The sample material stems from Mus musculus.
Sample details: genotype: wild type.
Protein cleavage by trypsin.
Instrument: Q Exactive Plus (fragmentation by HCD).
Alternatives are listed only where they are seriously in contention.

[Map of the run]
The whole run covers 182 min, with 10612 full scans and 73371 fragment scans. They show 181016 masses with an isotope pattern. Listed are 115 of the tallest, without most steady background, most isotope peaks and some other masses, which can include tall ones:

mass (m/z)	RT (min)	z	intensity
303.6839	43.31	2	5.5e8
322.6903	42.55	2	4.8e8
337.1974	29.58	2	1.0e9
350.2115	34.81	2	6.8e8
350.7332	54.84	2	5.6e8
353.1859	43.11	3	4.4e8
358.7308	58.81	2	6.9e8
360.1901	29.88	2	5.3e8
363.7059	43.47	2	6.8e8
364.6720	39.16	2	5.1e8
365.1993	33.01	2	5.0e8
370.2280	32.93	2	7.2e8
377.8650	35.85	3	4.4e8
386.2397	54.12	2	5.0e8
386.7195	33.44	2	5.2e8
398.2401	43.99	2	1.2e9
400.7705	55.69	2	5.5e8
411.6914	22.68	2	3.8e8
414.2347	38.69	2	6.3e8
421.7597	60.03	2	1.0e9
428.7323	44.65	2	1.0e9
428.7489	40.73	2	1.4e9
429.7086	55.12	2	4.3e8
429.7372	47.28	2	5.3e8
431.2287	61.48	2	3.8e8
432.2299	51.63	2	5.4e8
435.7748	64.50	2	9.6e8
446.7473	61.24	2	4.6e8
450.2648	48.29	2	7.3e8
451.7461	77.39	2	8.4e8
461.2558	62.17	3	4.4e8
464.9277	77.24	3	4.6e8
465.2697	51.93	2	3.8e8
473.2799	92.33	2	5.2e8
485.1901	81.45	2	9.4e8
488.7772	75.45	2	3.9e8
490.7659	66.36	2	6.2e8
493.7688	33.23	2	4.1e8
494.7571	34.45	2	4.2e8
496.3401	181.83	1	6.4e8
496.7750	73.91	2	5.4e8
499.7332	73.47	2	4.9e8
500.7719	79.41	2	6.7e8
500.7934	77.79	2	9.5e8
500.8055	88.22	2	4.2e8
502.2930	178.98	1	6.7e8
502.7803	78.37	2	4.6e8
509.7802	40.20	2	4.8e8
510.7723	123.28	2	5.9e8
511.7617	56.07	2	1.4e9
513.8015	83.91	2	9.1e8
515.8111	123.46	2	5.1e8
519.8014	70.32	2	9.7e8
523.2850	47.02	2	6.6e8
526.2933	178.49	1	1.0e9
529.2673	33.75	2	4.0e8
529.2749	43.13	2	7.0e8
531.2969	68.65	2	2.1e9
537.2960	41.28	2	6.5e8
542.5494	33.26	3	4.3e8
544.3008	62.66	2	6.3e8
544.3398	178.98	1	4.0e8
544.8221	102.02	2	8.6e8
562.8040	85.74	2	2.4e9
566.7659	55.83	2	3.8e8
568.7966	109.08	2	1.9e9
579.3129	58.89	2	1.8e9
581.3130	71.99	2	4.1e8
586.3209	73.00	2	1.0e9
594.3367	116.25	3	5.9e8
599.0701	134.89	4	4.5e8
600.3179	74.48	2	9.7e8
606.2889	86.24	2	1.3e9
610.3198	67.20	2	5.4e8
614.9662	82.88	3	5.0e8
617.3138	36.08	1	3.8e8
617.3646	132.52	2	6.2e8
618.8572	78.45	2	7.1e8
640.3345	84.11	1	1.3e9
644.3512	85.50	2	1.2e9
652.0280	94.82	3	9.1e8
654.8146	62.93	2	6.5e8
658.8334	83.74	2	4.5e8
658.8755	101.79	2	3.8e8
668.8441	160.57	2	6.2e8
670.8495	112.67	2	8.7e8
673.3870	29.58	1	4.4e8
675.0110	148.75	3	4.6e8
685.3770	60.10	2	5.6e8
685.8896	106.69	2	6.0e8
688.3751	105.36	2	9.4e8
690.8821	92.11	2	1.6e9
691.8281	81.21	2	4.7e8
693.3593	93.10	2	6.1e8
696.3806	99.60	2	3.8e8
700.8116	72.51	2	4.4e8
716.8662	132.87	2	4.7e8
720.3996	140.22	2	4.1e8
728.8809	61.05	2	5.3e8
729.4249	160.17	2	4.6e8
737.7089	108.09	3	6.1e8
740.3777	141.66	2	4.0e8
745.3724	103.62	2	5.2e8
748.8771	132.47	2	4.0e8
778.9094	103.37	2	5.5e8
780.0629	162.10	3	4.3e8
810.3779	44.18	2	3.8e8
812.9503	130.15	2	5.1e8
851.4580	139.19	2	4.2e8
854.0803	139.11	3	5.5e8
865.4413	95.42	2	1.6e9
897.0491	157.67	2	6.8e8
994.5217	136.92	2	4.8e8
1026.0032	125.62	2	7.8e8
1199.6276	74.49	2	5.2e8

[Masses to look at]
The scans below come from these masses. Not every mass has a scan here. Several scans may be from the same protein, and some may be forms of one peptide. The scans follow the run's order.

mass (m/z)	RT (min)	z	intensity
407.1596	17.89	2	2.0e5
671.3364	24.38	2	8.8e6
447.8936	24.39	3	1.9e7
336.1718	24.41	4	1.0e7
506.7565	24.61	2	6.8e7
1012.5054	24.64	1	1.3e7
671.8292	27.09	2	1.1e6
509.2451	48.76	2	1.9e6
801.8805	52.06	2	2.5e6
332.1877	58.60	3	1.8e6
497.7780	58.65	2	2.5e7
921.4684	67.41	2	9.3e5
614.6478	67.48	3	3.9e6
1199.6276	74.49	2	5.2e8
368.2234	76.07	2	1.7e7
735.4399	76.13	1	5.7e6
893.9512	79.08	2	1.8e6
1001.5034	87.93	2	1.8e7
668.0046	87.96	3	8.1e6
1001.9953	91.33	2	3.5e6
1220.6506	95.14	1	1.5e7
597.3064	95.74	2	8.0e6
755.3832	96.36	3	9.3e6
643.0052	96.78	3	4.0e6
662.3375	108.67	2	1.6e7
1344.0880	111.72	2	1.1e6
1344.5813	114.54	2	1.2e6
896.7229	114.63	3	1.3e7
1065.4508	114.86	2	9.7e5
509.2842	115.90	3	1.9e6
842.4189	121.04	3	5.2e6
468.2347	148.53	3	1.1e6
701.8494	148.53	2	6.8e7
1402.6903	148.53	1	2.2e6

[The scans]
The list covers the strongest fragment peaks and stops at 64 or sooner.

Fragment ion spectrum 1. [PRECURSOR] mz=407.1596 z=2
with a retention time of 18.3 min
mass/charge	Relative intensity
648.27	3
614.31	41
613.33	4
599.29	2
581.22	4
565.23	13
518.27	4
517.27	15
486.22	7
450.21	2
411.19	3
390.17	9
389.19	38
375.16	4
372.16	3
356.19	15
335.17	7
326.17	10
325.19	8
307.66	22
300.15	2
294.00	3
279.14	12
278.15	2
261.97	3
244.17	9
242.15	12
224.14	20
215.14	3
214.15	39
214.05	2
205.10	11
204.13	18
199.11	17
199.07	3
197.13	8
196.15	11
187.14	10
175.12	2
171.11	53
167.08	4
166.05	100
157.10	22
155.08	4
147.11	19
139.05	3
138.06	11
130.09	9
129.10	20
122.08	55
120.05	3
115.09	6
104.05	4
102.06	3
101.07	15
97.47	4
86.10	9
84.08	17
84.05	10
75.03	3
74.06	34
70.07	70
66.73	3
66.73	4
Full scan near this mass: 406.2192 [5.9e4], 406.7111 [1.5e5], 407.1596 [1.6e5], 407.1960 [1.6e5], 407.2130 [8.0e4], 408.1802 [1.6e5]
Matched peaks: y1+ +K 147.11, y2+ +G 204.13, y3+ +M 335.17, y4+ +D 450.21, y5+ +D 565.23, y1-H2O+ 129.10, y1-NH3+ 130.09, y6-CH4SO+ 648.27, a1+ 74.06, p-CH4SO++ 375.16, immonium K-NH3 84.08, immonium M 104.05
Sequence: TM(ox)DDMGK [90%]
Source protein: Amine oxidase [flavin-containing] A (Maoa, Q64133)

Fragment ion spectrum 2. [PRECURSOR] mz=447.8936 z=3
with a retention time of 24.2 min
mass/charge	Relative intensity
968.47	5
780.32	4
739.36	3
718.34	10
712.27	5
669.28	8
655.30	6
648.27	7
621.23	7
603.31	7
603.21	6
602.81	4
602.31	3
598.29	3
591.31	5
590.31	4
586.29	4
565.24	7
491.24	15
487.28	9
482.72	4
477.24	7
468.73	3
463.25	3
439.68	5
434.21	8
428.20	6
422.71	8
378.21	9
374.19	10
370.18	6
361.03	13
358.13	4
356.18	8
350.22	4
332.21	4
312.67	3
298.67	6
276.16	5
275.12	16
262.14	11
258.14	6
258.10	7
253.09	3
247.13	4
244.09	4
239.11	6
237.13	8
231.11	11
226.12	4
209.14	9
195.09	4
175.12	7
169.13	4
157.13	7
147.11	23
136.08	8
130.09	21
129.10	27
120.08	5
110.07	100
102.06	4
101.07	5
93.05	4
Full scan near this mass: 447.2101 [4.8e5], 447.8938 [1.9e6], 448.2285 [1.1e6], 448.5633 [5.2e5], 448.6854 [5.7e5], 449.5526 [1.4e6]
Matched peaks: y1+ +K 147.11, y2+ +D 262.14, y5+ +QNV 603.31, y6+ +D 718.34, y7++ +H 428.20, y8+ +L 968.47, y10++ +HV 602.81, b2+ +HH 275.12, b3+ +V 374.19, b4+ +L 487.28, b5++ +H 312.67, b6+ +D 739.36, b6++ 370.18, b7++ +Q 434.21, b8++ +N 491.24, b10++ +VD 598.29, y1-H2O+ 129.10, y1-NH3+ 130.09, y5-NH3+ 586.29, b3-H2O+ 356.18, b8-NH3++ 482.72, a2+ 247.13, internal HV-CO 209.14, internal HV 237.13, internal DQ 244.09, internal HD 253.09, internal HVL 350.22, internal DQN 358.13, immonium Q 101.07, immonium H 110.07
Sequence: HHVLHDQNVDK [99%]
Source protein: 2-oxoglutarate dehydrogenase complex component E1 (Ogdh, Q60597)

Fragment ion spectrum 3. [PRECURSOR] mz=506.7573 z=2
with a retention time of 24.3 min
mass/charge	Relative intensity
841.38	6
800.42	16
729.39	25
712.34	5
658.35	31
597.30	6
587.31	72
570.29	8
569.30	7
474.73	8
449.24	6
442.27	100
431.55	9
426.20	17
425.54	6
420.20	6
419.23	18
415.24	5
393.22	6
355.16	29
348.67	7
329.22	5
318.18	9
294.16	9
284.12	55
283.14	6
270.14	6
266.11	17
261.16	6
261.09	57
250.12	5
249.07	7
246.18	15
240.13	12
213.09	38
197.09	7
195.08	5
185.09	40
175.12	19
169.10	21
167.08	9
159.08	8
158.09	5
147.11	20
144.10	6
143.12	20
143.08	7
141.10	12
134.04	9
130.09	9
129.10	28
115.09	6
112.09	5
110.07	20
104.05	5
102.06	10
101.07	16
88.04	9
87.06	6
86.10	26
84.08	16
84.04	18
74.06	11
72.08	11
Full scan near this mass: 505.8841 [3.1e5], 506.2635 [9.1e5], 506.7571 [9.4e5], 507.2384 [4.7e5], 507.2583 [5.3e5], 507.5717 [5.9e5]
Matched peaks: y1+ +K 147.11, y2+ +N 261.16, y3+ +G 318.18, y4+ +T 419.23, y6+ +PA 587.31, y6++ 294.16, y7+ +A 658.35, y8+ +A 729.39, y9+ +A 800.42, y10++ +P 449.24, b2+ +DP 213.09, b3+ +A 284.12, b4+ +A 355.16, b5+ +A 426.20, y1-H2O+ 129.10, y1-NH3+ 130.09, y6-H2O+ 569.30, y6-NH3+ 570.29, b2-H2O+ 195.08, b3-H2O+ 266.11, a1+ 88.04, a2+ 185.09, internal AA-CO 115.09, internal PA-CO 141.10, internal AA 143.08, internal TG 159.08, internal PA 169.10, internal PAA 240.13, internal PAT 270.14, immonium T 74.06, immonium K-NH3 84.08, immonium N 87.06
Sequence: DPAAAPATGNK [99%]
Source protein: 2-oxoglutarate dehydrogenase complex component E1 (Ogdh, Q60597)

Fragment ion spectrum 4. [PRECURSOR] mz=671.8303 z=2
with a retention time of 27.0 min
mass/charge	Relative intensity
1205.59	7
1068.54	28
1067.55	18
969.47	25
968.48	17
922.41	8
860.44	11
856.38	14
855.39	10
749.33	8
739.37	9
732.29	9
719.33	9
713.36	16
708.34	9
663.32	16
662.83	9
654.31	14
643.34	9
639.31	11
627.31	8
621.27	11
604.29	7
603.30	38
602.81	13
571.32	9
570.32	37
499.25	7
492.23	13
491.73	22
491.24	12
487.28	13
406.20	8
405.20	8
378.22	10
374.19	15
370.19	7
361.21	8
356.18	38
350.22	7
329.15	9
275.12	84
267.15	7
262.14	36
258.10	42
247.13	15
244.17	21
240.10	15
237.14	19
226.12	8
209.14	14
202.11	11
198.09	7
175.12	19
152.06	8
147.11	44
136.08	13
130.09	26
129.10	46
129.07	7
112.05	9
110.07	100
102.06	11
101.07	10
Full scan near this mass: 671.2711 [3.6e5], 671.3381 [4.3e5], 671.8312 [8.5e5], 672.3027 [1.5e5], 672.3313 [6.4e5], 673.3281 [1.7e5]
Relative to scan 2, this peptide measures about 0.99 Da heavier. Shared peaks include that scan's b2+, b3+, b4+, b6+, b6++, y1+ and y2+. Shifted by that mass, divided by the ion's charge: that scan's b8++ to 491.73, y5+ to 604.29, y6+ to 719.33, y8+ to 969.47, y10++ to 603.30.
Matched peaks: y1+ +K 147.11, y2+ +D 262.14, y3+ +V 361.21, y5+ +QN(deam) 604.29, y6+ +D 719.33, y7+ +H 856.38, y8+ +L 969.47, y9+ +V 1068.54, y10+ +H 1205.59, y10++ 603.30, b2+ +HH 275.12, b3+ +V 374.19, b4+ +L 487.28, b6+ +HD 739.37, b6++ 370.19, b8++ +QN(deam) 491.73, y1-H2O+ 129.10, y1-NH3+ 130.09, b3-H2O+ 356.18, a2+ 247.13, p-H2O++ 662.83, p-NH3++ 663.32, internal HV-CO 209.14, internal HV 237.14, internal HVL 350.22, immonium Q 101.07, immonium H 110.07
Sequence: HHVLHDQN(deam)VDK [50%]; else HHVLHDQ(deam)NVDK [45%]
Source protein: 2-oxoglutarate dehydrogenase complex component E1 (Ogdh, Q60597)

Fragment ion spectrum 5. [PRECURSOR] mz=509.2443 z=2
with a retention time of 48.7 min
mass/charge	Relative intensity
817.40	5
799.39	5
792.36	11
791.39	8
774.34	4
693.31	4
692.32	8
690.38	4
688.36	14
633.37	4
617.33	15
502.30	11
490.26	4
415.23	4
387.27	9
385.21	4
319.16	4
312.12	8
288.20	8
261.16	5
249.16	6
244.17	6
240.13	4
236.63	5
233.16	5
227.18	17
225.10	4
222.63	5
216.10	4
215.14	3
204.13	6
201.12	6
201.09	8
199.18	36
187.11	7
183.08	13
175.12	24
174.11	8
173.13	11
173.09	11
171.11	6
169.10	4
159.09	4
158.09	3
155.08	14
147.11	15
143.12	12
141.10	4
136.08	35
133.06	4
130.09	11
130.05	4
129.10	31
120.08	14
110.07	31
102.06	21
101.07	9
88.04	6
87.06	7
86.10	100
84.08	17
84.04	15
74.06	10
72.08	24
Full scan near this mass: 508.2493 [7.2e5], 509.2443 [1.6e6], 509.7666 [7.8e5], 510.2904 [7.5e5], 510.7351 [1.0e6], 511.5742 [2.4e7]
Matched peaks: y1+ +R 175.12, y2+ +L 288.20, y3+ +V 387.27, y4+ +D 502.30, y5+ +D 617.33, y6+ +A 688.36, y7+ +E 817.40, b2+ +EA 201.09, y1-NH3+ 158.09, y7-H2O+ 799.39, b2-H2O+ 183.08, b3-H2O+ 312.12, a1+ 102.06, a2+ 173.09, immonium V 72.08, immonium E-H2O 84.04, immonium L/I 86.10, immonium D 88.04
Sequence: EAEADDVLR [99%]
Source protein: Voltage-dependent N-type calcium channel subunit alpha-1B (Cacna1b, O55017)

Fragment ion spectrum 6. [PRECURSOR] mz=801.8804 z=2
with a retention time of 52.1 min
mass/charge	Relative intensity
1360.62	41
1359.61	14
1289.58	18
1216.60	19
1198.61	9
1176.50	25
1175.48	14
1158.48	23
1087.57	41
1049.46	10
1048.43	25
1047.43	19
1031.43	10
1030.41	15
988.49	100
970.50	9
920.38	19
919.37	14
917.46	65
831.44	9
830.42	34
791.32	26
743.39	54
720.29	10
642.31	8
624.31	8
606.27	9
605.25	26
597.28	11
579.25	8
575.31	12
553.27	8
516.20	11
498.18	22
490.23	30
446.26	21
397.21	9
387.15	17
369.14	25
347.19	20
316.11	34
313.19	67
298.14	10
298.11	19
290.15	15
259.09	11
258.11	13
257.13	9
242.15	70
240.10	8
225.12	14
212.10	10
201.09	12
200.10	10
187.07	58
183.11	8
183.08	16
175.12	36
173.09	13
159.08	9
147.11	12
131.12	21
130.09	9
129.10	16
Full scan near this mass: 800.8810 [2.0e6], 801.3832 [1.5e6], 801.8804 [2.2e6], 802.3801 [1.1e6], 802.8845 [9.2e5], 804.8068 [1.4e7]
Matched peaks: y1+ +K 147.11, y3+ +AE 347.19, y4+ +V 446.26, y5+ +E 575.31, y7+ +PA 743.39, y8+ +S 830.42, y9+ +S 917.46, y10+ +A 988.49, y11+ +V 1087.57, y12+ +Q(deam) 1216.60, b2+ +EA 201.09, b3+ +G 258.11, b4+ +E 387.15, b5+ +Q(deam) 516.20, y1-H2O+ 129.10, y1-NH3+ 130.09, y10-H2O+ 970.50, y12-H2O+ 1198.61, b2-H2O+ 183.08, b3-H2O+ 240.10, b4-H2O+ 369.14, b5-H2O+ 498.18, a2+ 173.09, internal GEQ(deam)-H2O 298.11, internal PAE 298.14, internal GEQ(deam) 316.11, internal PAEV 397.21
Sequence: EAGEQ(deam)VASSPAEVAEK [99%]
Source protein: 3-hydroxyisobutyrate dehydrogenase, mitochondrial (Hibadh, Q99L13)

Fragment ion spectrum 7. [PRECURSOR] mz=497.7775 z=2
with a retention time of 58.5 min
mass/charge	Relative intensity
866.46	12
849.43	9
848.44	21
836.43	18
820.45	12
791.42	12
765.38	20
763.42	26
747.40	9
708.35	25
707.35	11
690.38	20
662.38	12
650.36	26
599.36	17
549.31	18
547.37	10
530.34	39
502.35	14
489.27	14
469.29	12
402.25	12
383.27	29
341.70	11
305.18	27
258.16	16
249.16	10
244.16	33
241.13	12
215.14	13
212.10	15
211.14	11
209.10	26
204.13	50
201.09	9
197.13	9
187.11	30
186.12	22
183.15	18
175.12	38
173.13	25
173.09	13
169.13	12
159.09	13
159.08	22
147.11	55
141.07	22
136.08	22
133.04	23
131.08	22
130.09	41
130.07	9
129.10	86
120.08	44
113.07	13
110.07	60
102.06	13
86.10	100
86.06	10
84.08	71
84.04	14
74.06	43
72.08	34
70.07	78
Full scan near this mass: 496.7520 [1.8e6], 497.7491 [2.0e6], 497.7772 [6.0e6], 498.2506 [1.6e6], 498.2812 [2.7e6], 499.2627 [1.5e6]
Matched peaks: y1+ +K 147.11, y2+ +G 204.13, y3+ +T 305.18, b3+ +RLL 383.27, b4+ +F 530.34, b5+ +C(cam) 690.38, b6+ +T 791.42, b7+ +G 848.44, y1-H2O+ 129.10, y1-NH3+ 130.09, y2-H2O+ 186.12, y2-NH3+ 187.11, y6-H2O+ 707.35, a4+ 502.35, a5+ 662.38, a6+ 763.42, a7+ 820.45, p-NH3++ 489.27, immonium T 74.06, immonium K-NH3 84.08, immonium L/I 86.10, immonium F 120.08, immonium C(cam) 133.04
Sequence: RLLFC(cam)TGK [50%]; else RLIFC(cam)TGK [50%]
Source protein: 2-oxoglutarate dehydrogenase complex component E1 (Ogdh, Q60597)

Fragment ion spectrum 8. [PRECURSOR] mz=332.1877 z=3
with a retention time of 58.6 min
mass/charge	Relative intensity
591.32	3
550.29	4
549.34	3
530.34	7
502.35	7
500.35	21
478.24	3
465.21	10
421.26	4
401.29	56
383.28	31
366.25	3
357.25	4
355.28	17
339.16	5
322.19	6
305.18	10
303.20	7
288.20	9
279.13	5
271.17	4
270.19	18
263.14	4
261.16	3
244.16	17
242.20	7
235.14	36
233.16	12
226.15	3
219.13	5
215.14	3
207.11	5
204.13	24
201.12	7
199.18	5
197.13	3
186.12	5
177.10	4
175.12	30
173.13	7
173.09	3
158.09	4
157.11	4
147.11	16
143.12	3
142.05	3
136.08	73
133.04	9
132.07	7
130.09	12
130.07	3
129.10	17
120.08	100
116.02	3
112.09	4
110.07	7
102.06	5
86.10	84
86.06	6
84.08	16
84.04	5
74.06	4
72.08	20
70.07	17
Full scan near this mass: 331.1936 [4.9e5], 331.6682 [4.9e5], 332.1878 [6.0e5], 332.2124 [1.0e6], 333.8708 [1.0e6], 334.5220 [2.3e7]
Matched peaks: y1+ +K 147.11, y1++ 74.06, y2+ +G 204.13, y3+ +T 305.18, y4+ +C(cam) 465.21, b2+ +RL 270.19, b3+ +L 383.28, b4+ +F 530.34, y1-H2O+ 129.10, y1-NH3+ 130.09, y2-H2O+ 186.12, b3-NH3+ 366.25, a2+ 242.20, a3+ 355.28, a4+ 502.35, internal LF-CO 233.16, internal LF 261.16, immonium K-NH3 84.08, immonium L/I 86.10, immonium R-NH3 112.09, immonium F 120.08, immonium C(cam) 133.04
Sequence: RLLFC(cam)TGK [50%]; else RLIFC(cam)TGK [50%]
Source protein: 2-oxoglutarate dehydrogenase complex component E1 (Ogdh, Q60597)

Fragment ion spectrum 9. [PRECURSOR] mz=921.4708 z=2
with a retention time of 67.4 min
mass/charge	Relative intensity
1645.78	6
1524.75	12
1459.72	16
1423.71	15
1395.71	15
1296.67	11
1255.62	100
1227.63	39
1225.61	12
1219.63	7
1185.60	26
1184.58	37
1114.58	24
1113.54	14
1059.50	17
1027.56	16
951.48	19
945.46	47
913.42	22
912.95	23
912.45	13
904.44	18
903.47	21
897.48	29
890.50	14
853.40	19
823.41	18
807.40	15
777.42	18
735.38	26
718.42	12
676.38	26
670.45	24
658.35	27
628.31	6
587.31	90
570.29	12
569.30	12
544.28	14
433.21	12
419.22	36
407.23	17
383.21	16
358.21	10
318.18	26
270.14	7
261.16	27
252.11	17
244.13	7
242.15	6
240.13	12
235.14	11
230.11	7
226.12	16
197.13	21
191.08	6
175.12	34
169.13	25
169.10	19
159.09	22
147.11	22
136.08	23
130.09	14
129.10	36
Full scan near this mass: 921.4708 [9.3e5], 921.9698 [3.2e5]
Relative to scan 3, this peptide measures about 829.43 Da heavier. Shared peaks include scan 3's y1+, y2+, y3+, y4+, y6+ and y7+. Moved by the same mass: that scan's b3+ to 1113.54 (b10+ here), b4+ to 1184.58 (b11+ here), b5+ to 1255.62 (b12+ here).
Matched peaks: y1+ +K 147.11, y2+ +N 261.16, y3+ +G 318.18, y4+ +T 419.22, y6+ +PA 587.31, y7+ +A 658.35, y10+ +PAA 897.48, y13+ +GRD 1225.61, y14+ +A 1296.67, y15+ +Y 1459.72, y16+ +W 1645.78, y16++ 823.41, b2+ +PV 197.13, b3+ +W 383.21, b8+ 945.46, b10+ +PA 1113.54, b11+ +A 1184.58, b12+ +A 1255.62, b12++ 628.31, b14+ +PA 1423.71, b15+ +T 1524.75, y1-H2O+ 129.10, y1-NH3+ 130.09, y2-NH3+ 244.13, y6-H2O+ 569.30, y6-NH3+ 570.29, a2+ 169.13, a12+ 1227.63, a14+ 1395.71, p-H2O++ 912.45, p-NH3++ 912.95, internal PA 169.10, internal ATG 230.11, internal PAA 240.13, internal PAT 270.14, immonium Y 136.08, immonium W 159.09
Sequence: PVWYAGRDPAAAPATGNK [99%]
Source protein: 2-oxoglutarate dehydrogenase complex component E1 (Ogdh, Q60597)

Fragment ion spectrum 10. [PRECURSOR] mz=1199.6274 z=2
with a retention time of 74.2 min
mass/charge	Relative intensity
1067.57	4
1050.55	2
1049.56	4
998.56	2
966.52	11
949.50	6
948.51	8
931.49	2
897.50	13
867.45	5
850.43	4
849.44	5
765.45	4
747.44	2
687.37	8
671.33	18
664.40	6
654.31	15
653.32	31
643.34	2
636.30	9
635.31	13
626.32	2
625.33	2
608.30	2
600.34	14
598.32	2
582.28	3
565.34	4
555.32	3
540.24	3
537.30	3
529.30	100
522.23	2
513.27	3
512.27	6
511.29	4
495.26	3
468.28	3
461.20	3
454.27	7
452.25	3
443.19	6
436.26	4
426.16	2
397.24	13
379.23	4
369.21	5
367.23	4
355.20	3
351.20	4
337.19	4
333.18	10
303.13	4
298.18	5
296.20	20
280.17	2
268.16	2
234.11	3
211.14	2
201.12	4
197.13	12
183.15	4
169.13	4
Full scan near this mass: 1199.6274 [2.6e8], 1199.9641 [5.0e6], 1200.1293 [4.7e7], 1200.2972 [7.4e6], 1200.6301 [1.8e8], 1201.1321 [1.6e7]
Matched peaks: none made
Sequence: unassigned

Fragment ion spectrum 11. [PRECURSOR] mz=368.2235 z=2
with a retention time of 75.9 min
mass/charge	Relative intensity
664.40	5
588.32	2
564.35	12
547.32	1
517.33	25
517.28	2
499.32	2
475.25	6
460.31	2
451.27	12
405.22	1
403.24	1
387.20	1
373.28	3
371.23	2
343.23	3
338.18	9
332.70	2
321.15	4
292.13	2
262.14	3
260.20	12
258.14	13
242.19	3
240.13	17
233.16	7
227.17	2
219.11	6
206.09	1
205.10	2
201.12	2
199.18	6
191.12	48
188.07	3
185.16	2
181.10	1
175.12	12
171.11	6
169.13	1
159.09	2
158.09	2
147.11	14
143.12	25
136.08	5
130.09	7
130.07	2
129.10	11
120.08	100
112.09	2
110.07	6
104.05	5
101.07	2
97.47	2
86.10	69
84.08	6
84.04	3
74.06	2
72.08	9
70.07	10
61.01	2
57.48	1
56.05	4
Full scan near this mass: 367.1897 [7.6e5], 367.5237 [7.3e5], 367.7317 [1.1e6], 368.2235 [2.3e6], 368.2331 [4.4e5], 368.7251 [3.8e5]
Matched peaks: y1+ +K 147.11, y2+ +L 260.20, y3+ +L 373.28, y4+ +S 460.31, y5+ +G 517.33, y6+ +F 664.40, y6++ 332.70, b2+ +AF 219.11, y1-H2O+ 129.10, y1-NH3+ 130.09, y2-H2O+ 242.19, y5-H2O+ 499.32, a2+ 191.12, internal LL-CO 199.18, internal SL 201.12, internal FG 205.10, internal LL 227.17, internal GSL-H2O 240.13, internal GSL 258.14, internal FGS 292.13, internal FGSL 405.22, immonium K-NH3 84.08, immonium L/I 86.10, immonium F 120.08
Sequence: AFGSLLK [99%]
Source protein: 2-oxoglutarate dehydrogenase complex component E1 (Ogdh, Q60597)

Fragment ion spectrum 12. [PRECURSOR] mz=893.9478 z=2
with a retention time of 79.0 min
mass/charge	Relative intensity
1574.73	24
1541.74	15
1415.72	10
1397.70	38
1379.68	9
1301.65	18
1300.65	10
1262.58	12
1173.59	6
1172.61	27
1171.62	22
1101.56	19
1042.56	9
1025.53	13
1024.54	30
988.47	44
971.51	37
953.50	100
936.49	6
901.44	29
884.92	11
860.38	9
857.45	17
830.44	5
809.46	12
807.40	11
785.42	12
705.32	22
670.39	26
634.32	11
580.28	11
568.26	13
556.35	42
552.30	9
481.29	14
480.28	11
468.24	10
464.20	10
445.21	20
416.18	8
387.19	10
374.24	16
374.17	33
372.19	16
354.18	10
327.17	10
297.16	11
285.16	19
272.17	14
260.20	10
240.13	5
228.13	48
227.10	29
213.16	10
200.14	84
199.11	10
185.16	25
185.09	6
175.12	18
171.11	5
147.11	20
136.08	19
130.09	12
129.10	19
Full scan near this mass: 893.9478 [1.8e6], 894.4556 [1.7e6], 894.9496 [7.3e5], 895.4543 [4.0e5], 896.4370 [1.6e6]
Matched peaks: y1+ +K 147.11, y4+ +YEE 568.26, y5+ +H 705.32, y7+ +PV 901.44, y8+ +S 988.47, y9+ +L 1101.56, y11+ +EA 1301.65, y14+ +GSQ(deam) 1574.73, b2+ +VL 213.16, y1-H2O+ 129.10, y1-NH3+ 130.09, y3-H2O+ 387.19, b5-H2O+ 468.24, a2+ 185.16, immonium Y 136.08
Sequence: VLGSQ(deam)EALSPVHYEEK [95%]
Source protein: Amine oxidase [flavin-containing] A (Maoa, Q64133)

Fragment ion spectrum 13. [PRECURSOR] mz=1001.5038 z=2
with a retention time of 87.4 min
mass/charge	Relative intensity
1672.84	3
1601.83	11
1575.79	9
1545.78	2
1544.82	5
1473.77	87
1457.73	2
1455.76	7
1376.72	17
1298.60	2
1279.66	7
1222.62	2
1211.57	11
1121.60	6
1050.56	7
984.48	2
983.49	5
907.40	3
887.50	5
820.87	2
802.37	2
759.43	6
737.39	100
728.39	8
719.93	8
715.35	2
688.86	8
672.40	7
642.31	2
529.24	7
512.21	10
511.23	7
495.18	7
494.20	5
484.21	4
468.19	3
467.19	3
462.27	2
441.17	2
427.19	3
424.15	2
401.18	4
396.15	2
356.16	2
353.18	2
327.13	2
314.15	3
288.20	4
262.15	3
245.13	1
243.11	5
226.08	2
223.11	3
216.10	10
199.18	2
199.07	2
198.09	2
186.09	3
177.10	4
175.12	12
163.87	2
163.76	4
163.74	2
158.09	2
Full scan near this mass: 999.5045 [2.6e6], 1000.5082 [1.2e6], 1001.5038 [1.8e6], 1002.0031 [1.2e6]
Matched peaks: y1+ +R 175.12, y2+ +S 262.15, y4+ +SL 462.27, y6+ +PL 672.40, y7+ +S 759.43, y8+ +Q 887.50, y9+ +Y 1050.56, y10+ +A 1121.60, y12+ +GT 1279.66, y13+ +P 1376.72, y13++ 688.86, y14+ +P 1473.77, y14++ 737.39, y15+ +A 1544.82, y16+ +G 1601.83, b2+ +NT 216.10, b4+ +NA 401.18, b6+ +GA 529.24, y1-NH3+ 158.09, y14-H2O+ 1455.76, y14-H2O++ 728.39, b2-H2O+ 198.09, b2-NH3+ 199.07, b5-NH3+ 441.17, b6-H2O+ 511.23, b6-NH3+ 512.21, internal NA 186.09, internal NAG 243.11, internal NAGA 314.15, internal PPGT 353.18
Sequence: NTNAGAPPGTAYQSPLSLSR [99%]
Source protein: 2-oxoglutarate dehydrogenase complex component E1 (Ogdh, Q60597)

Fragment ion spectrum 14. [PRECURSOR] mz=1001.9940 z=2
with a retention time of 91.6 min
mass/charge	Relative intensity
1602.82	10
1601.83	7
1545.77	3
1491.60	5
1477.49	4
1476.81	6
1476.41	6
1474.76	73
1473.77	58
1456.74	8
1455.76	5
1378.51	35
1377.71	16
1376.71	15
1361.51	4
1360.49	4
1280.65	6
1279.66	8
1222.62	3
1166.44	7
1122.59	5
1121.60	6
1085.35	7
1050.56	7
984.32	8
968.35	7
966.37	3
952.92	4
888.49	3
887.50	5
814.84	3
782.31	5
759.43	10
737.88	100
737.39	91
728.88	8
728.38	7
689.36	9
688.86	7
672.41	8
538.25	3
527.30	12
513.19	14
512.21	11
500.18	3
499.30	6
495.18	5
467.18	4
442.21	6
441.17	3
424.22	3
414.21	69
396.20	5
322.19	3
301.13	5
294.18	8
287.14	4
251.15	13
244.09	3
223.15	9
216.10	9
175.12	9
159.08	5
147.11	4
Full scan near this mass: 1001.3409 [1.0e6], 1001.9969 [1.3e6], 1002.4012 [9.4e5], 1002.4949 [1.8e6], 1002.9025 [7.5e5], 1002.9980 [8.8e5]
Relative to scan 13, the neutral mass is about 0.98 Da heavier. Recurring here: scan 13's y9+, y10+, y12+, y13+, y13++, y14+, y14++ and y16+.
Matched peaks: y1+ +R 175.12, y6+ 672.41, y7+ +S 759.43, y8+ +Q 887.50, y9+ +Y 1050.56, y10+ +A 1121.60, y12+ +GT 1279.66, y13+ +P 1376.71, y13++ 688.86, y14+ +P 1473.77, y14++ 737.39, y16+ +GA 1601.83, b2+ +NT 216.10, y14-H2O+ 1455.76, y14-NH3+ 1456.74, y14-H2O++ 728.38, y14-NH3++ 728.88, b5-H2O+ 441.17, b6-H2O+ 512.21, b6-NH3+ 513.19, internal N(deam)AG 244.09, internal PPGTA 424.22, y13++ isotope 689.36, y14++ isotope 737.88, y13+ isotope 1377.71, y14+ isotope 1474.76
Sequence: NTN(deam)AGAPPGTAYQSPLSLSR [95%]
Source protein: 2-oxoglutarate dehydrogenase complex component E1 (Ogdh, Q60597)

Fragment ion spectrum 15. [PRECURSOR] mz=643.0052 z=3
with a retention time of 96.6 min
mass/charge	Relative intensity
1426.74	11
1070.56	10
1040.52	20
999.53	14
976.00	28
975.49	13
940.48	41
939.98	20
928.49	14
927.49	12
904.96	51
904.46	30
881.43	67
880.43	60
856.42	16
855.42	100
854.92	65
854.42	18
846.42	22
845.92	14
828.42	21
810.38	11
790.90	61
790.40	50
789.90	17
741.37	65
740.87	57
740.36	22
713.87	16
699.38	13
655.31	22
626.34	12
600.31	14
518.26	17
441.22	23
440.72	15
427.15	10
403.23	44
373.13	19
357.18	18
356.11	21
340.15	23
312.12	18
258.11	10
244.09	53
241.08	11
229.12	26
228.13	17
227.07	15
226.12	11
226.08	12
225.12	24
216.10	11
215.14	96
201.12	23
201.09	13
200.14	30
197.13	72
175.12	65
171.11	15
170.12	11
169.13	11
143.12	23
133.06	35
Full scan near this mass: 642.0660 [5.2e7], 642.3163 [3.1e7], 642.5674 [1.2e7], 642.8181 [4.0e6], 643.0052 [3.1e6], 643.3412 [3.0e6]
Matched peaks: y1+ +R 175.12, y6+ 626.34, y13+ 1426.74, y13++ 713.87, b2+ +(cam)-VA 228.13, b9+ 940.48, a2+ 200.14
Sequence: (cam)-VASSVPVENFTIHGGLSR [35%]
Source protein: 2-oxoglutarate dehydrogenase complex component E1 (Ogdh, Q60597), if the peptide is right

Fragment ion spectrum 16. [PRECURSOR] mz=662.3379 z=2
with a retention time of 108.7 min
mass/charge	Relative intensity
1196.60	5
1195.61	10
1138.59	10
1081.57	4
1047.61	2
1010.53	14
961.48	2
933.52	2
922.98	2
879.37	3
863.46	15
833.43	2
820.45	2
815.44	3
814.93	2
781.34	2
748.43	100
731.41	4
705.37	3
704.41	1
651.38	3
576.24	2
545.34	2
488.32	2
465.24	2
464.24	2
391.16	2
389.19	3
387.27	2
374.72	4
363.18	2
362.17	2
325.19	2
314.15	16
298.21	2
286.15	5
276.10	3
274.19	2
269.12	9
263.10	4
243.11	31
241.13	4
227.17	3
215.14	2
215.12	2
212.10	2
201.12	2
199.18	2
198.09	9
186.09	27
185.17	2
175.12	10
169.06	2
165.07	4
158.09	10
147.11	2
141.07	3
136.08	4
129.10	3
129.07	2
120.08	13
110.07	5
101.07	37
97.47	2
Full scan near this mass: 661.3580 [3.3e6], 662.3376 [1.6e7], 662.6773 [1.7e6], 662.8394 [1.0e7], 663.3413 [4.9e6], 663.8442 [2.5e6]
Matched peaks: y1+ +R 175.12, y2+ +V 274.19, y3+ +L 387.27, y4+ +T 488.32, y5+ +Y 651.38, y6+ +P 748.43, y6++ 374.72, y7+ +D 863.46, y8+ +F 1010.53, y9+ +A 1081.57, y10+ +G 1138.59, y11+ +G 1195.61, b1+ +(cam)-A 129.07, b2+ +G 186.09, b3+ +G 243.11, b4+ +A 314.15, b6+ +FD 576.24, y6-NH3+ 731.41, a1+ 101.07, a2+ 158.09, a3+ 215.12, a4+ 286.15, internal TL 215.14, internal FD 263.10, internal PYT 362.17, internal GAFD 391.16, immonium F 120.08, immonium Y 136.08
Sequence: (cam)-AGGAFDPYTLVR [90%]
Source protein: Synaptogyrin-1 (Syngr1, O55100)

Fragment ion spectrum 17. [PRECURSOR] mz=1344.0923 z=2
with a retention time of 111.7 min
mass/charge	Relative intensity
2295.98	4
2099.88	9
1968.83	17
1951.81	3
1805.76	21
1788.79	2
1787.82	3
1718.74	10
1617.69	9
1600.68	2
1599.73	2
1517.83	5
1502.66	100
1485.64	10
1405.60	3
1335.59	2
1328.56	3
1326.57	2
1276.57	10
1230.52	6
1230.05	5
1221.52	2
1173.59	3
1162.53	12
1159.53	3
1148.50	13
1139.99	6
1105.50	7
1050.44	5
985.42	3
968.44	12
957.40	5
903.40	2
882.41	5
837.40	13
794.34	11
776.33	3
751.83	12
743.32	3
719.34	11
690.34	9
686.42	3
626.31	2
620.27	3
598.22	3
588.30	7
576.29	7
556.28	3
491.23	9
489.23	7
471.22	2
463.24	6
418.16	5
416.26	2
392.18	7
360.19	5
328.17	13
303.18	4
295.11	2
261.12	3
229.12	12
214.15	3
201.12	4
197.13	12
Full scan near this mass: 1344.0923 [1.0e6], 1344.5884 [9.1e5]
Matched peaks: y2+ +QR 303.18, y3+ +I 416.26, y4+ +C(cam) 576.29, y5+ +N 690.34, y6+ +F 837.40, y7+ +M 968.44, y8+ +H 1105.50, y9+ +G 1162.53, y10+ +N 1276.57, y11+ +E 1405.60, y12+ +P 1502.66, y12++ 751.83, y13+ +D 1617.69, y14+ +T 1718.74, y15+ +S 1805.76, y16+ +Y 1968.83, y17+ +M 2099.88, y17++ 1050.44, y19+ +PV 2295.98, y19++ 1148.50, b2+ +VE 229.12, b3+ +Y 392.18, b4+ +P 489.23, b5+ +V 588.30, b6+ +M 719.34, b7+ +Y 882.41, y12-NH3+ 1485.64, y12-NH3++ 743.32, y16-NH3+ 1951.81, y19-NH3++ 1139.99, y20-NH3++ 1221.52, b4-H2O+ 471.22, a2+ 201.12, internal PV 197.13, internal YP 261.12, internal MY 295.11, internal PVM 328.17, internal YPV 360.19, internal YPVM 491.23
Sequence: VEYPVMYSTDPENGHMFNC(cam)IQR [99%]
Source protein: Glutathione S-transferase 3, mitochondrial (Mgst3, Q9CPU4)

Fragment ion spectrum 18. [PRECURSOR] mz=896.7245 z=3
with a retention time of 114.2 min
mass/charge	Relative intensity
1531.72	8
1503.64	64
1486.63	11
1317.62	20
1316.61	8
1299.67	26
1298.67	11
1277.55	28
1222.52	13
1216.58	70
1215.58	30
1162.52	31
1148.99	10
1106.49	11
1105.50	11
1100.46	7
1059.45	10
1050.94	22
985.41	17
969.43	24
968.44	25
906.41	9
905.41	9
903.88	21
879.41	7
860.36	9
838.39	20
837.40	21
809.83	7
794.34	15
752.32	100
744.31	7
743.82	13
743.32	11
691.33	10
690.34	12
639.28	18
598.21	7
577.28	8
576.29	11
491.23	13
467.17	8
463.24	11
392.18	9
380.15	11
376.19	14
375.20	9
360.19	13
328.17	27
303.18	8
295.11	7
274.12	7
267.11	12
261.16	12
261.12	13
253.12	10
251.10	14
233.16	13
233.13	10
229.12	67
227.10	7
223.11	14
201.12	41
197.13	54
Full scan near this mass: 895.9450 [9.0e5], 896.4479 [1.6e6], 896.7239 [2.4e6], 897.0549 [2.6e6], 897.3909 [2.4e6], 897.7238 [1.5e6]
Against scan 17, the neutral mass is about 0.98 Da heavier. Recurring here: that scan's b3+, y2+, y4+, y5+, y6+, y7+, y8+ and y9+. Shifted by that mass, divided by the ion's charge: that scan's y10+ to 1277.55, y12+ to 1503.64, y12++ to 752.32, y17++ to 1050.94, y19++ to 1148.99.
Matched peaks: y2+ +QR 303.18, y4+ +C(cam)I 576.29, y5+ +N 690.34, y6+ +F 837.40, y7+ +M 968.44, y8+ +H 1105.50, y9+ +G 1162.52, y10+ +N(deam) 1277.55, y10++ 639.28, y12+ +PE 1503.64, y12++ 752.32, y13++ +D 809.83, y14++ +T 860.36, y15++ +S 903.88, y16++ +Y 985.41, y17++ +M 1050.94, y18++ +V 1100.46, y19++ +P 1148.99, b2+ +VE 229.12, b3+ +Y 392.18, b8+ 969.43, y12-NH3+ 1486.63, y12-H2O++ 743.32, y12-NH3++ 743.82, a2+ 201.12, internal PV 197.13, internal YS-CO 223.11, internal PE 227.10, internal YP-CO 233.13, internal YS 251.10, internal YP 261.12, internal MY-CO 267.11, internal C(cam)I 274.12, internal MY 295.11, internal PVM 328.17, internal YPV 360.19, internal YSTD 467.17, internal YPVM 491.23
Sequence: VEYPVMYSTDPEN(deam)GHMFNC(cam)IQR [99%]
Source protein: Glutathione S-transferase 3, mitochondrial (Mgst3, Q9CPU4)

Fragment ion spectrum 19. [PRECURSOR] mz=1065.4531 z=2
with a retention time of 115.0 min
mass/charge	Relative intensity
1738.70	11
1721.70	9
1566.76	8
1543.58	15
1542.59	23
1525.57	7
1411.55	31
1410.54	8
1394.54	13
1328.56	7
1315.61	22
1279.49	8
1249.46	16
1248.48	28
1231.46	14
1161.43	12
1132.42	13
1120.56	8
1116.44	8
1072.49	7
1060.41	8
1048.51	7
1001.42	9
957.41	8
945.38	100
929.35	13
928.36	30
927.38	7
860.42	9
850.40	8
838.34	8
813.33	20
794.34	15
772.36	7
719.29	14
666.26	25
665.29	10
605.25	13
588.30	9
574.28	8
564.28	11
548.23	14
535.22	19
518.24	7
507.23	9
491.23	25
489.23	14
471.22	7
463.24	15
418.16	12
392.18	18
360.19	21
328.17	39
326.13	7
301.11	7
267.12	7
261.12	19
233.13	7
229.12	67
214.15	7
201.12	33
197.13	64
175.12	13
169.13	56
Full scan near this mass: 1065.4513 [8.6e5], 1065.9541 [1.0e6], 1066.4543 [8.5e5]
Relative to scan 17, this peptide measures about 557.28 Da lighter. Shared peaks include scan 17's b2+, b3+, b4+ and b5+. Shifted by that mass: that scan's y8+ to 548.23 (y4+ here), y9+ to 605.25 (y5+ here), y10+ to 719.29 (y6+ here), y12+ to 945.38 (y8+ here), y13+ to 1060.41 (y9+ here).
Matched peaks: y4+ 548.23, y5+ +G 605.25, y6+ +N 719.29, y8+ +PE 945.38, y9+ +D 1060.41, y11+ +ST 1248.48, y12+ +Y 1411.55, y13+ +M 1542.59, y15+ +PV 1738.70, b2+ +VE 229.12, b3+ +Y 392.18, b4+ +P 489.23, b5+ +V 588.30, y8-H2O+ 927.38, y8-NH3+ 928.36, y11-NH3+ 1231.46, y12-NH3+ 1394.54, y13-NH3+ 1525.57, y15-NH3+ 1721.70, b4-H2O+ 471.22, a2+ 201.12, internal PV-CO 169.13, internal PV 197.13, internal YP-CO 233.13, internal YP 261.12, internal ENG 301.11, internal GHM 326.13, internal PVM 328.17, internal YPV 360.19, internal YPVM 491.23, internal PENGH 535.22, internal PENGHM 666.26
Sequence: VEYPVMYSTDPENGHMFN [99%]
Source protein: Glutathione S-transferase 3, mitochondrial (Mgst3, Q9CPU4)

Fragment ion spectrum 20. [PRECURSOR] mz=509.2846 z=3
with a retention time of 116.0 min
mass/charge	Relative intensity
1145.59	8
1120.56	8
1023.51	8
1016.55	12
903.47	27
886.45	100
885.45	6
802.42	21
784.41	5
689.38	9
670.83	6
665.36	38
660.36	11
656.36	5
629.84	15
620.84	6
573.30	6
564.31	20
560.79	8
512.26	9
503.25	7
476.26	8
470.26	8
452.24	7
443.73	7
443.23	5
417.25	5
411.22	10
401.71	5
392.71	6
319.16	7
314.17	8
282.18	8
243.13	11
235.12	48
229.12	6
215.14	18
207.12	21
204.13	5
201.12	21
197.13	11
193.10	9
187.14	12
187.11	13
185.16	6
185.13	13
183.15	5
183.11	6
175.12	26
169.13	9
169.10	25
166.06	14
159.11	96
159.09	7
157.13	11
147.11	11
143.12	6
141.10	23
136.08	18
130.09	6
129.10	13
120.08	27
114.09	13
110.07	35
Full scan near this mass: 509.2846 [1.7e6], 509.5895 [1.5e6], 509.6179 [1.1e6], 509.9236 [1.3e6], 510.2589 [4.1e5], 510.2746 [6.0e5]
Matched peaks: y1+ +R 175.12, y3+ +LE 417.25, y5+ +TF 665.36, y6+ +H 802.42, y6++ 401.71, y7+ +T 903.47, y7++ 452.24, y8+ +I 1016.55, y9+ +E 1145.59, y9++ 573.30, y10++ +L 629.84, y12+++ +PA 476.26, b2+ +VP 197.13, y6-H2O+ 784.41, y6-H2O++ 392.71, y7-H2O+ 885.45, y7-H2O++ 443.23, y10-H2O++ 620.84, y11-H2O++ 656.36, a2+ 169.13, internal PA-CO 141.10, internal AL-CO 157.13, internal PA 169.10, internal AL 185.13, internal IT-CO 187.14, internal IT 215.14, internal LE 243.13, internal PAL 282.18, internal ALE 314.17, internal PALE 411.22, immonium H 110.07, immonium F 120.08
Sequence: VPALEITHTFLER [99%]
Source protein: Amine oxidase [flavin-containing] A (Maoa, Q64133)

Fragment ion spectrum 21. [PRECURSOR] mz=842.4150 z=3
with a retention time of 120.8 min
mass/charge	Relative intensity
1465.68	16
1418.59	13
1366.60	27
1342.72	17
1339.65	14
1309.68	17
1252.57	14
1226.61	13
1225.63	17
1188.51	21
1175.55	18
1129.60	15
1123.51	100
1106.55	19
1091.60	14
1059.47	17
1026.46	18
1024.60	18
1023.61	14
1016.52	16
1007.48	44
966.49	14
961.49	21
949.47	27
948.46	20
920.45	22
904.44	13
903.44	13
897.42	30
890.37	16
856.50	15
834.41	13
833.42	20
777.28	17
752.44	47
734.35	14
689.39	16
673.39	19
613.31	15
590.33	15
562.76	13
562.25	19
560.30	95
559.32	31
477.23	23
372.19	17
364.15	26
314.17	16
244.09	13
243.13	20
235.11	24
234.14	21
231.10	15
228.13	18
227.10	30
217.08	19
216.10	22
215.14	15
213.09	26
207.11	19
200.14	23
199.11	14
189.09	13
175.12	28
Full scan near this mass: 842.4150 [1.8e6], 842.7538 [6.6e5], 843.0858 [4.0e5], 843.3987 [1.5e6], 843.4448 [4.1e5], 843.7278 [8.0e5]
Matched peaks: y2+ +SK 234.14, y6+ 734.35, y7+ +Y 897.42, y8+ +E 1026.46, y9+ +P 1123.51, y9++ 562.25, y11+ +N(deam)Q 1366.60, y12+ +V 1465.68, b2+ +YA 235.11, b3+ +E 364.15, b4+ +L 477.23, b5+ +L 590.33, b6+ +V 689.39, b9+ +SQG 961.49, a2+ 207.11, internal AEL 314.17, internal VSQG 372.19
Sequence: YAELLVSQGVVN(deam)QPEYEEEISK [55%]; else YAELLVSQGVVNQ(deam)PEYEEEISK [45%]
Source protein: 2-oxoglutarate dehydrogenase complex component E1 (Ogdh, Q60597)

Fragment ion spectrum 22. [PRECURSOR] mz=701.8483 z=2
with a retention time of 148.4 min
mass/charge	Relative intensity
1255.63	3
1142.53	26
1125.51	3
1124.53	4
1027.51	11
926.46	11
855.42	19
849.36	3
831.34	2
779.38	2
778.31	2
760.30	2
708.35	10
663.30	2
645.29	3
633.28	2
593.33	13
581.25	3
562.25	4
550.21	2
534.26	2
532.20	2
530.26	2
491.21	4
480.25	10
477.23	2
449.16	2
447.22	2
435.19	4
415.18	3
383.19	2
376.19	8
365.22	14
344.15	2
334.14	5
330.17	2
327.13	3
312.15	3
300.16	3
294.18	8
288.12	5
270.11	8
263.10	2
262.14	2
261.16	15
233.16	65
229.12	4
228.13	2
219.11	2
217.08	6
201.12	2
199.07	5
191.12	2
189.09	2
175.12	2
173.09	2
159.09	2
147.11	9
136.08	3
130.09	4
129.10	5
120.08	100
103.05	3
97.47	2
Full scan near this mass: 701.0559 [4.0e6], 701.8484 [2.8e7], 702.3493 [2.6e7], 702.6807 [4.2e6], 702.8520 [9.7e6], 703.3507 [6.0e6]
Matched peaks: y1+ +K 147.11, y2+ +F 294.18, y3+ +A 365.22, y4+ +D 480.25, y5+ +L 593.33, y6+ +D 708.35, y7+ +F 855.42, y8+ +A 926.46, y9+ +T 1027.51, y10+ +D 1142.53, b2+ +FL 261.16, b3+ +D 376.19, b4+ +T 477.23, y1-H2O+ 129.10, y1-NH3+ 130.09, y10-H2O+ 1124.53, y10-NH3+ 1125.51, b5-H2O+ 530.26, a2+ 233.16, internal TA 173.09, internal DT-CO 189.09, internal AF-CO 191.12, internal DT-H2O 199.07, internal LD-CO 201.12, internal DT 217.08, internal AF 219.11, internal LD 229.12, internal FD 263.10, internal DTA-H2O 270.11, internal DTA 288.12, internal LDA 300.16, internal LDT-H2O 312.15, internal LDT 330.17, internal AFD 334.14, internal DLD 344.15, internal DLDA 415.18, internal DTAF 435.19, internal AFDL 447.22, internal FDLD 491.21, immonium F 120.08
Sequence: FLDTAFDLDAFK [99%]
Source protein: 2-oxoglutarate dehydrogenase complex component E1 (Ogdh, Q60597)

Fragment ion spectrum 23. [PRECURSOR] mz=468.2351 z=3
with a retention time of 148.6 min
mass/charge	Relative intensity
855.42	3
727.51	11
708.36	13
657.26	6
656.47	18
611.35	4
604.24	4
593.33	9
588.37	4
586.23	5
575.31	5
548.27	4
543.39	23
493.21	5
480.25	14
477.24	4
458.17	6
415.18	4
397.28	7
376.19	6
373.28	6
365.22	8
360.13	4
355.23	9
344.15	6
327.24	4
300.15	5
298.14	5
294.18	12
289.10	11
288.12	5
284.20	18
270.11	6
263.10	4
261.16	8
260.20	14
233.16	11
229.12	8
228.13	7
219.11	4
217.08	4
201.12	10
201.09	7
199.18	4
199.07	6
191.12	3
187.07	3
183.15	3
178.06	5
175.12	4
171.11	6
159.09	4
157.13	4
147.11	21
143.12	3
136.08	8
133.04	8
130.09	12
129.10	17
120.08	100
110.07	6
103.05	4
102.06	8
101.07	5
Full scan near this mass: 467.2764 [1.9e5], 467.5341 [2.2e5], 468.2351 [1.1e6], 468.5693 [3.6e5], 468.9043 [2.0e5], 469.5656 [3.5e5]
The same neutral mass as scan 22, in a different charge state and at about the same time. The peaks in common include scan 22's b4+, y1+, y2+, y3+, y4+, y5+, y6+ and y7+.
Matched peaks: y1+ +K 147.11, y2+ +F 294.18, y3+ +A 365.22, y4+ +D 480.25, y5+ +L 593.33, y6+ +D 708.36, y7+ +F 855.42, b2+ +FL 261.16, b3+ +D 376.19, b4+ +T 477.24, b5+ +A 548.27, y1-H2O+ 129.10, y1-NH3+ 130.09, a2+ 233.16, internal DA 187.07, internal AF-CO 191.12, internal DT-H2O 199.07, internal LD-CO 201.12, internal DT 217.08, internal AF 219.11, internal LD 229.12, internal FD 263.10, internal DTA-H2O 270.11, internal DTA 288.12, internal LDA 300.15, internal DLD 344.15, internal DLDA 415.18, immonium F 120.08
Sequence: FLDTAFDLDAFK [99%]
Source protein: 2-oxoglutarate dehydrogenase complex component E1 (Ogdh, Q60597)

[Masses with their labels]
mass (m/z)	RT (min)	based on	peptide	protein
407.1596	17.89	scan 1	TM(ox)DDMGK	Maoa
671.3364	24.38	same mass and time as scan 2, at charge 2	HHVLHDQNVDK	Ogdh
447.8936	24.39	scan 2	HHVLHDQNVDK	Ogdh
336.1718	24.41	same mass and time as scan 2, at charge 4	HHVLHDQNVDK	Ogdh
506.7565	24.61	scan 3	DPAAAPATGNK	Ogdh
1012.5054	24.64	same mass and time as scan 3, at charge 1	DPAAAPATGNK	Ogdh
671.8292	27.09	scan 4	HHVLHDQN(deam)VDK (site uncertain)	Ogdh
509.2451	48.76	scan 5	EAEADDVLR	Cacna1b
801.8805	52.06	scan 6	EAGEQ(deam)VASSPAEVAEK	Hibadh
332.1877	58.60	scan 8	RLLFC(cam)TGK (I or L uncertain)	Ogdh
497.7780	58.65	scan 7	RLLFC(cam)TGK (I or L uncertain)	Ogdh
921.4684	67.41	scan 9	PVWYAGRDPAAAPATGNK	Ogdh
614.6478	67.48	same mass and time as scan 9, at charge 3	PVWYAGRDPAAAPATGNK	Ogdh
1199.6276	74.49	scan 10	unassigned	-
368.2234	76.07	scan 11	AFGSLLK	Ogdh
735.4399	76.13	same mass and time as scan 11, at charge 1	AFGSLLK	Ogdh
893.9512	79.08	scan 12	VLGSQ(deam)EALSPVHYEEK	Maoa
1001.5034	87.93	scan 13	NTNAGAPPGTAYQSPLSLSR	Ogdh
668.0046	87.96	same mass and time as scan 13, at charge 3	NTNAGAPPGTAYQSPLSLSR	Ogdh
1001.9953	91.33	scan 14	NTN(deam)AGAPPGTAYQSPLSLSR	Ogdh
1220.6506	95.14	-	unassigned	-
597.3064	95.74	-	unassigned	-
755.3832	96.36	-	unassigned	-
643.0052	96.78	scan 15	(cam)-VASSVPVENFTIHGGLSR (only a guess)	Ogdh, if the peptide is right
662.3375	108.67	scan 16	(cam)-AGGAFDPYTLVR	Syngr1
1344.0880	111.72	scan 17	VEYPVMYSTDPENGHMFNC(cam)IQR	Mgst3
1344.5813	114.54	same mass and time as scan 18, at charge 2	VEYPVMYSTDPEN(deam)GHMFNC(cam)IQR	Mgst3
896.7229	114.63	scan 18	VEYPVMYSTDPEN(deam)GHMFNC(cam)IQR	Mgst3
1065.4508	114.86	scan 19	VEYPVMYSTDPENGHMFN	Mgst3
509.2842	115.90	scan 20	VPALEITHTFLER	Maoa
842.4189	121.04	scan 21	YAELLVSQGVVN(deam)QPEYEEEISK (site uncertain)	Ogdh
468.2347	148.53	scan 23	FLDTAFDLDAFK	Ogdh
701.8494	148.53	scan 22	FLDTAFDLDAFK	Ogdh
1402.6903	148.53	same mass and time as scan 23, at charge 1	FLDTAFDLDAFK	Ogdh

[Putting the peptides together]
- Scans 1, 12 and 20: 3 peptides of Amine oxidase [flavin-containing] A (Maoa, Q64133). These scans cover residues 130-136, 380-395 and 481-493 of its 526 residues.
- Scans 2, 3, 4, 7, 8, 9, 11, 13, 14, 21, 22 and 23: 8 peptides of 2-oxoglutarate dehydrogenase complex component E1 (Ogdh, Q60597). These scans cover residues 82-101, 540-561, 660-666, 687-697, 900-907, 982-999 and 1009-1020 of its 1023 residues. Scan 15 may belong here too.
- Scans 17, 18 and 19: 2 peptides of Glutathione S-transferase 3, mitochondrial (Mgst3, Q9CPU4). These scans cover residues 38-59 of its 153 residues.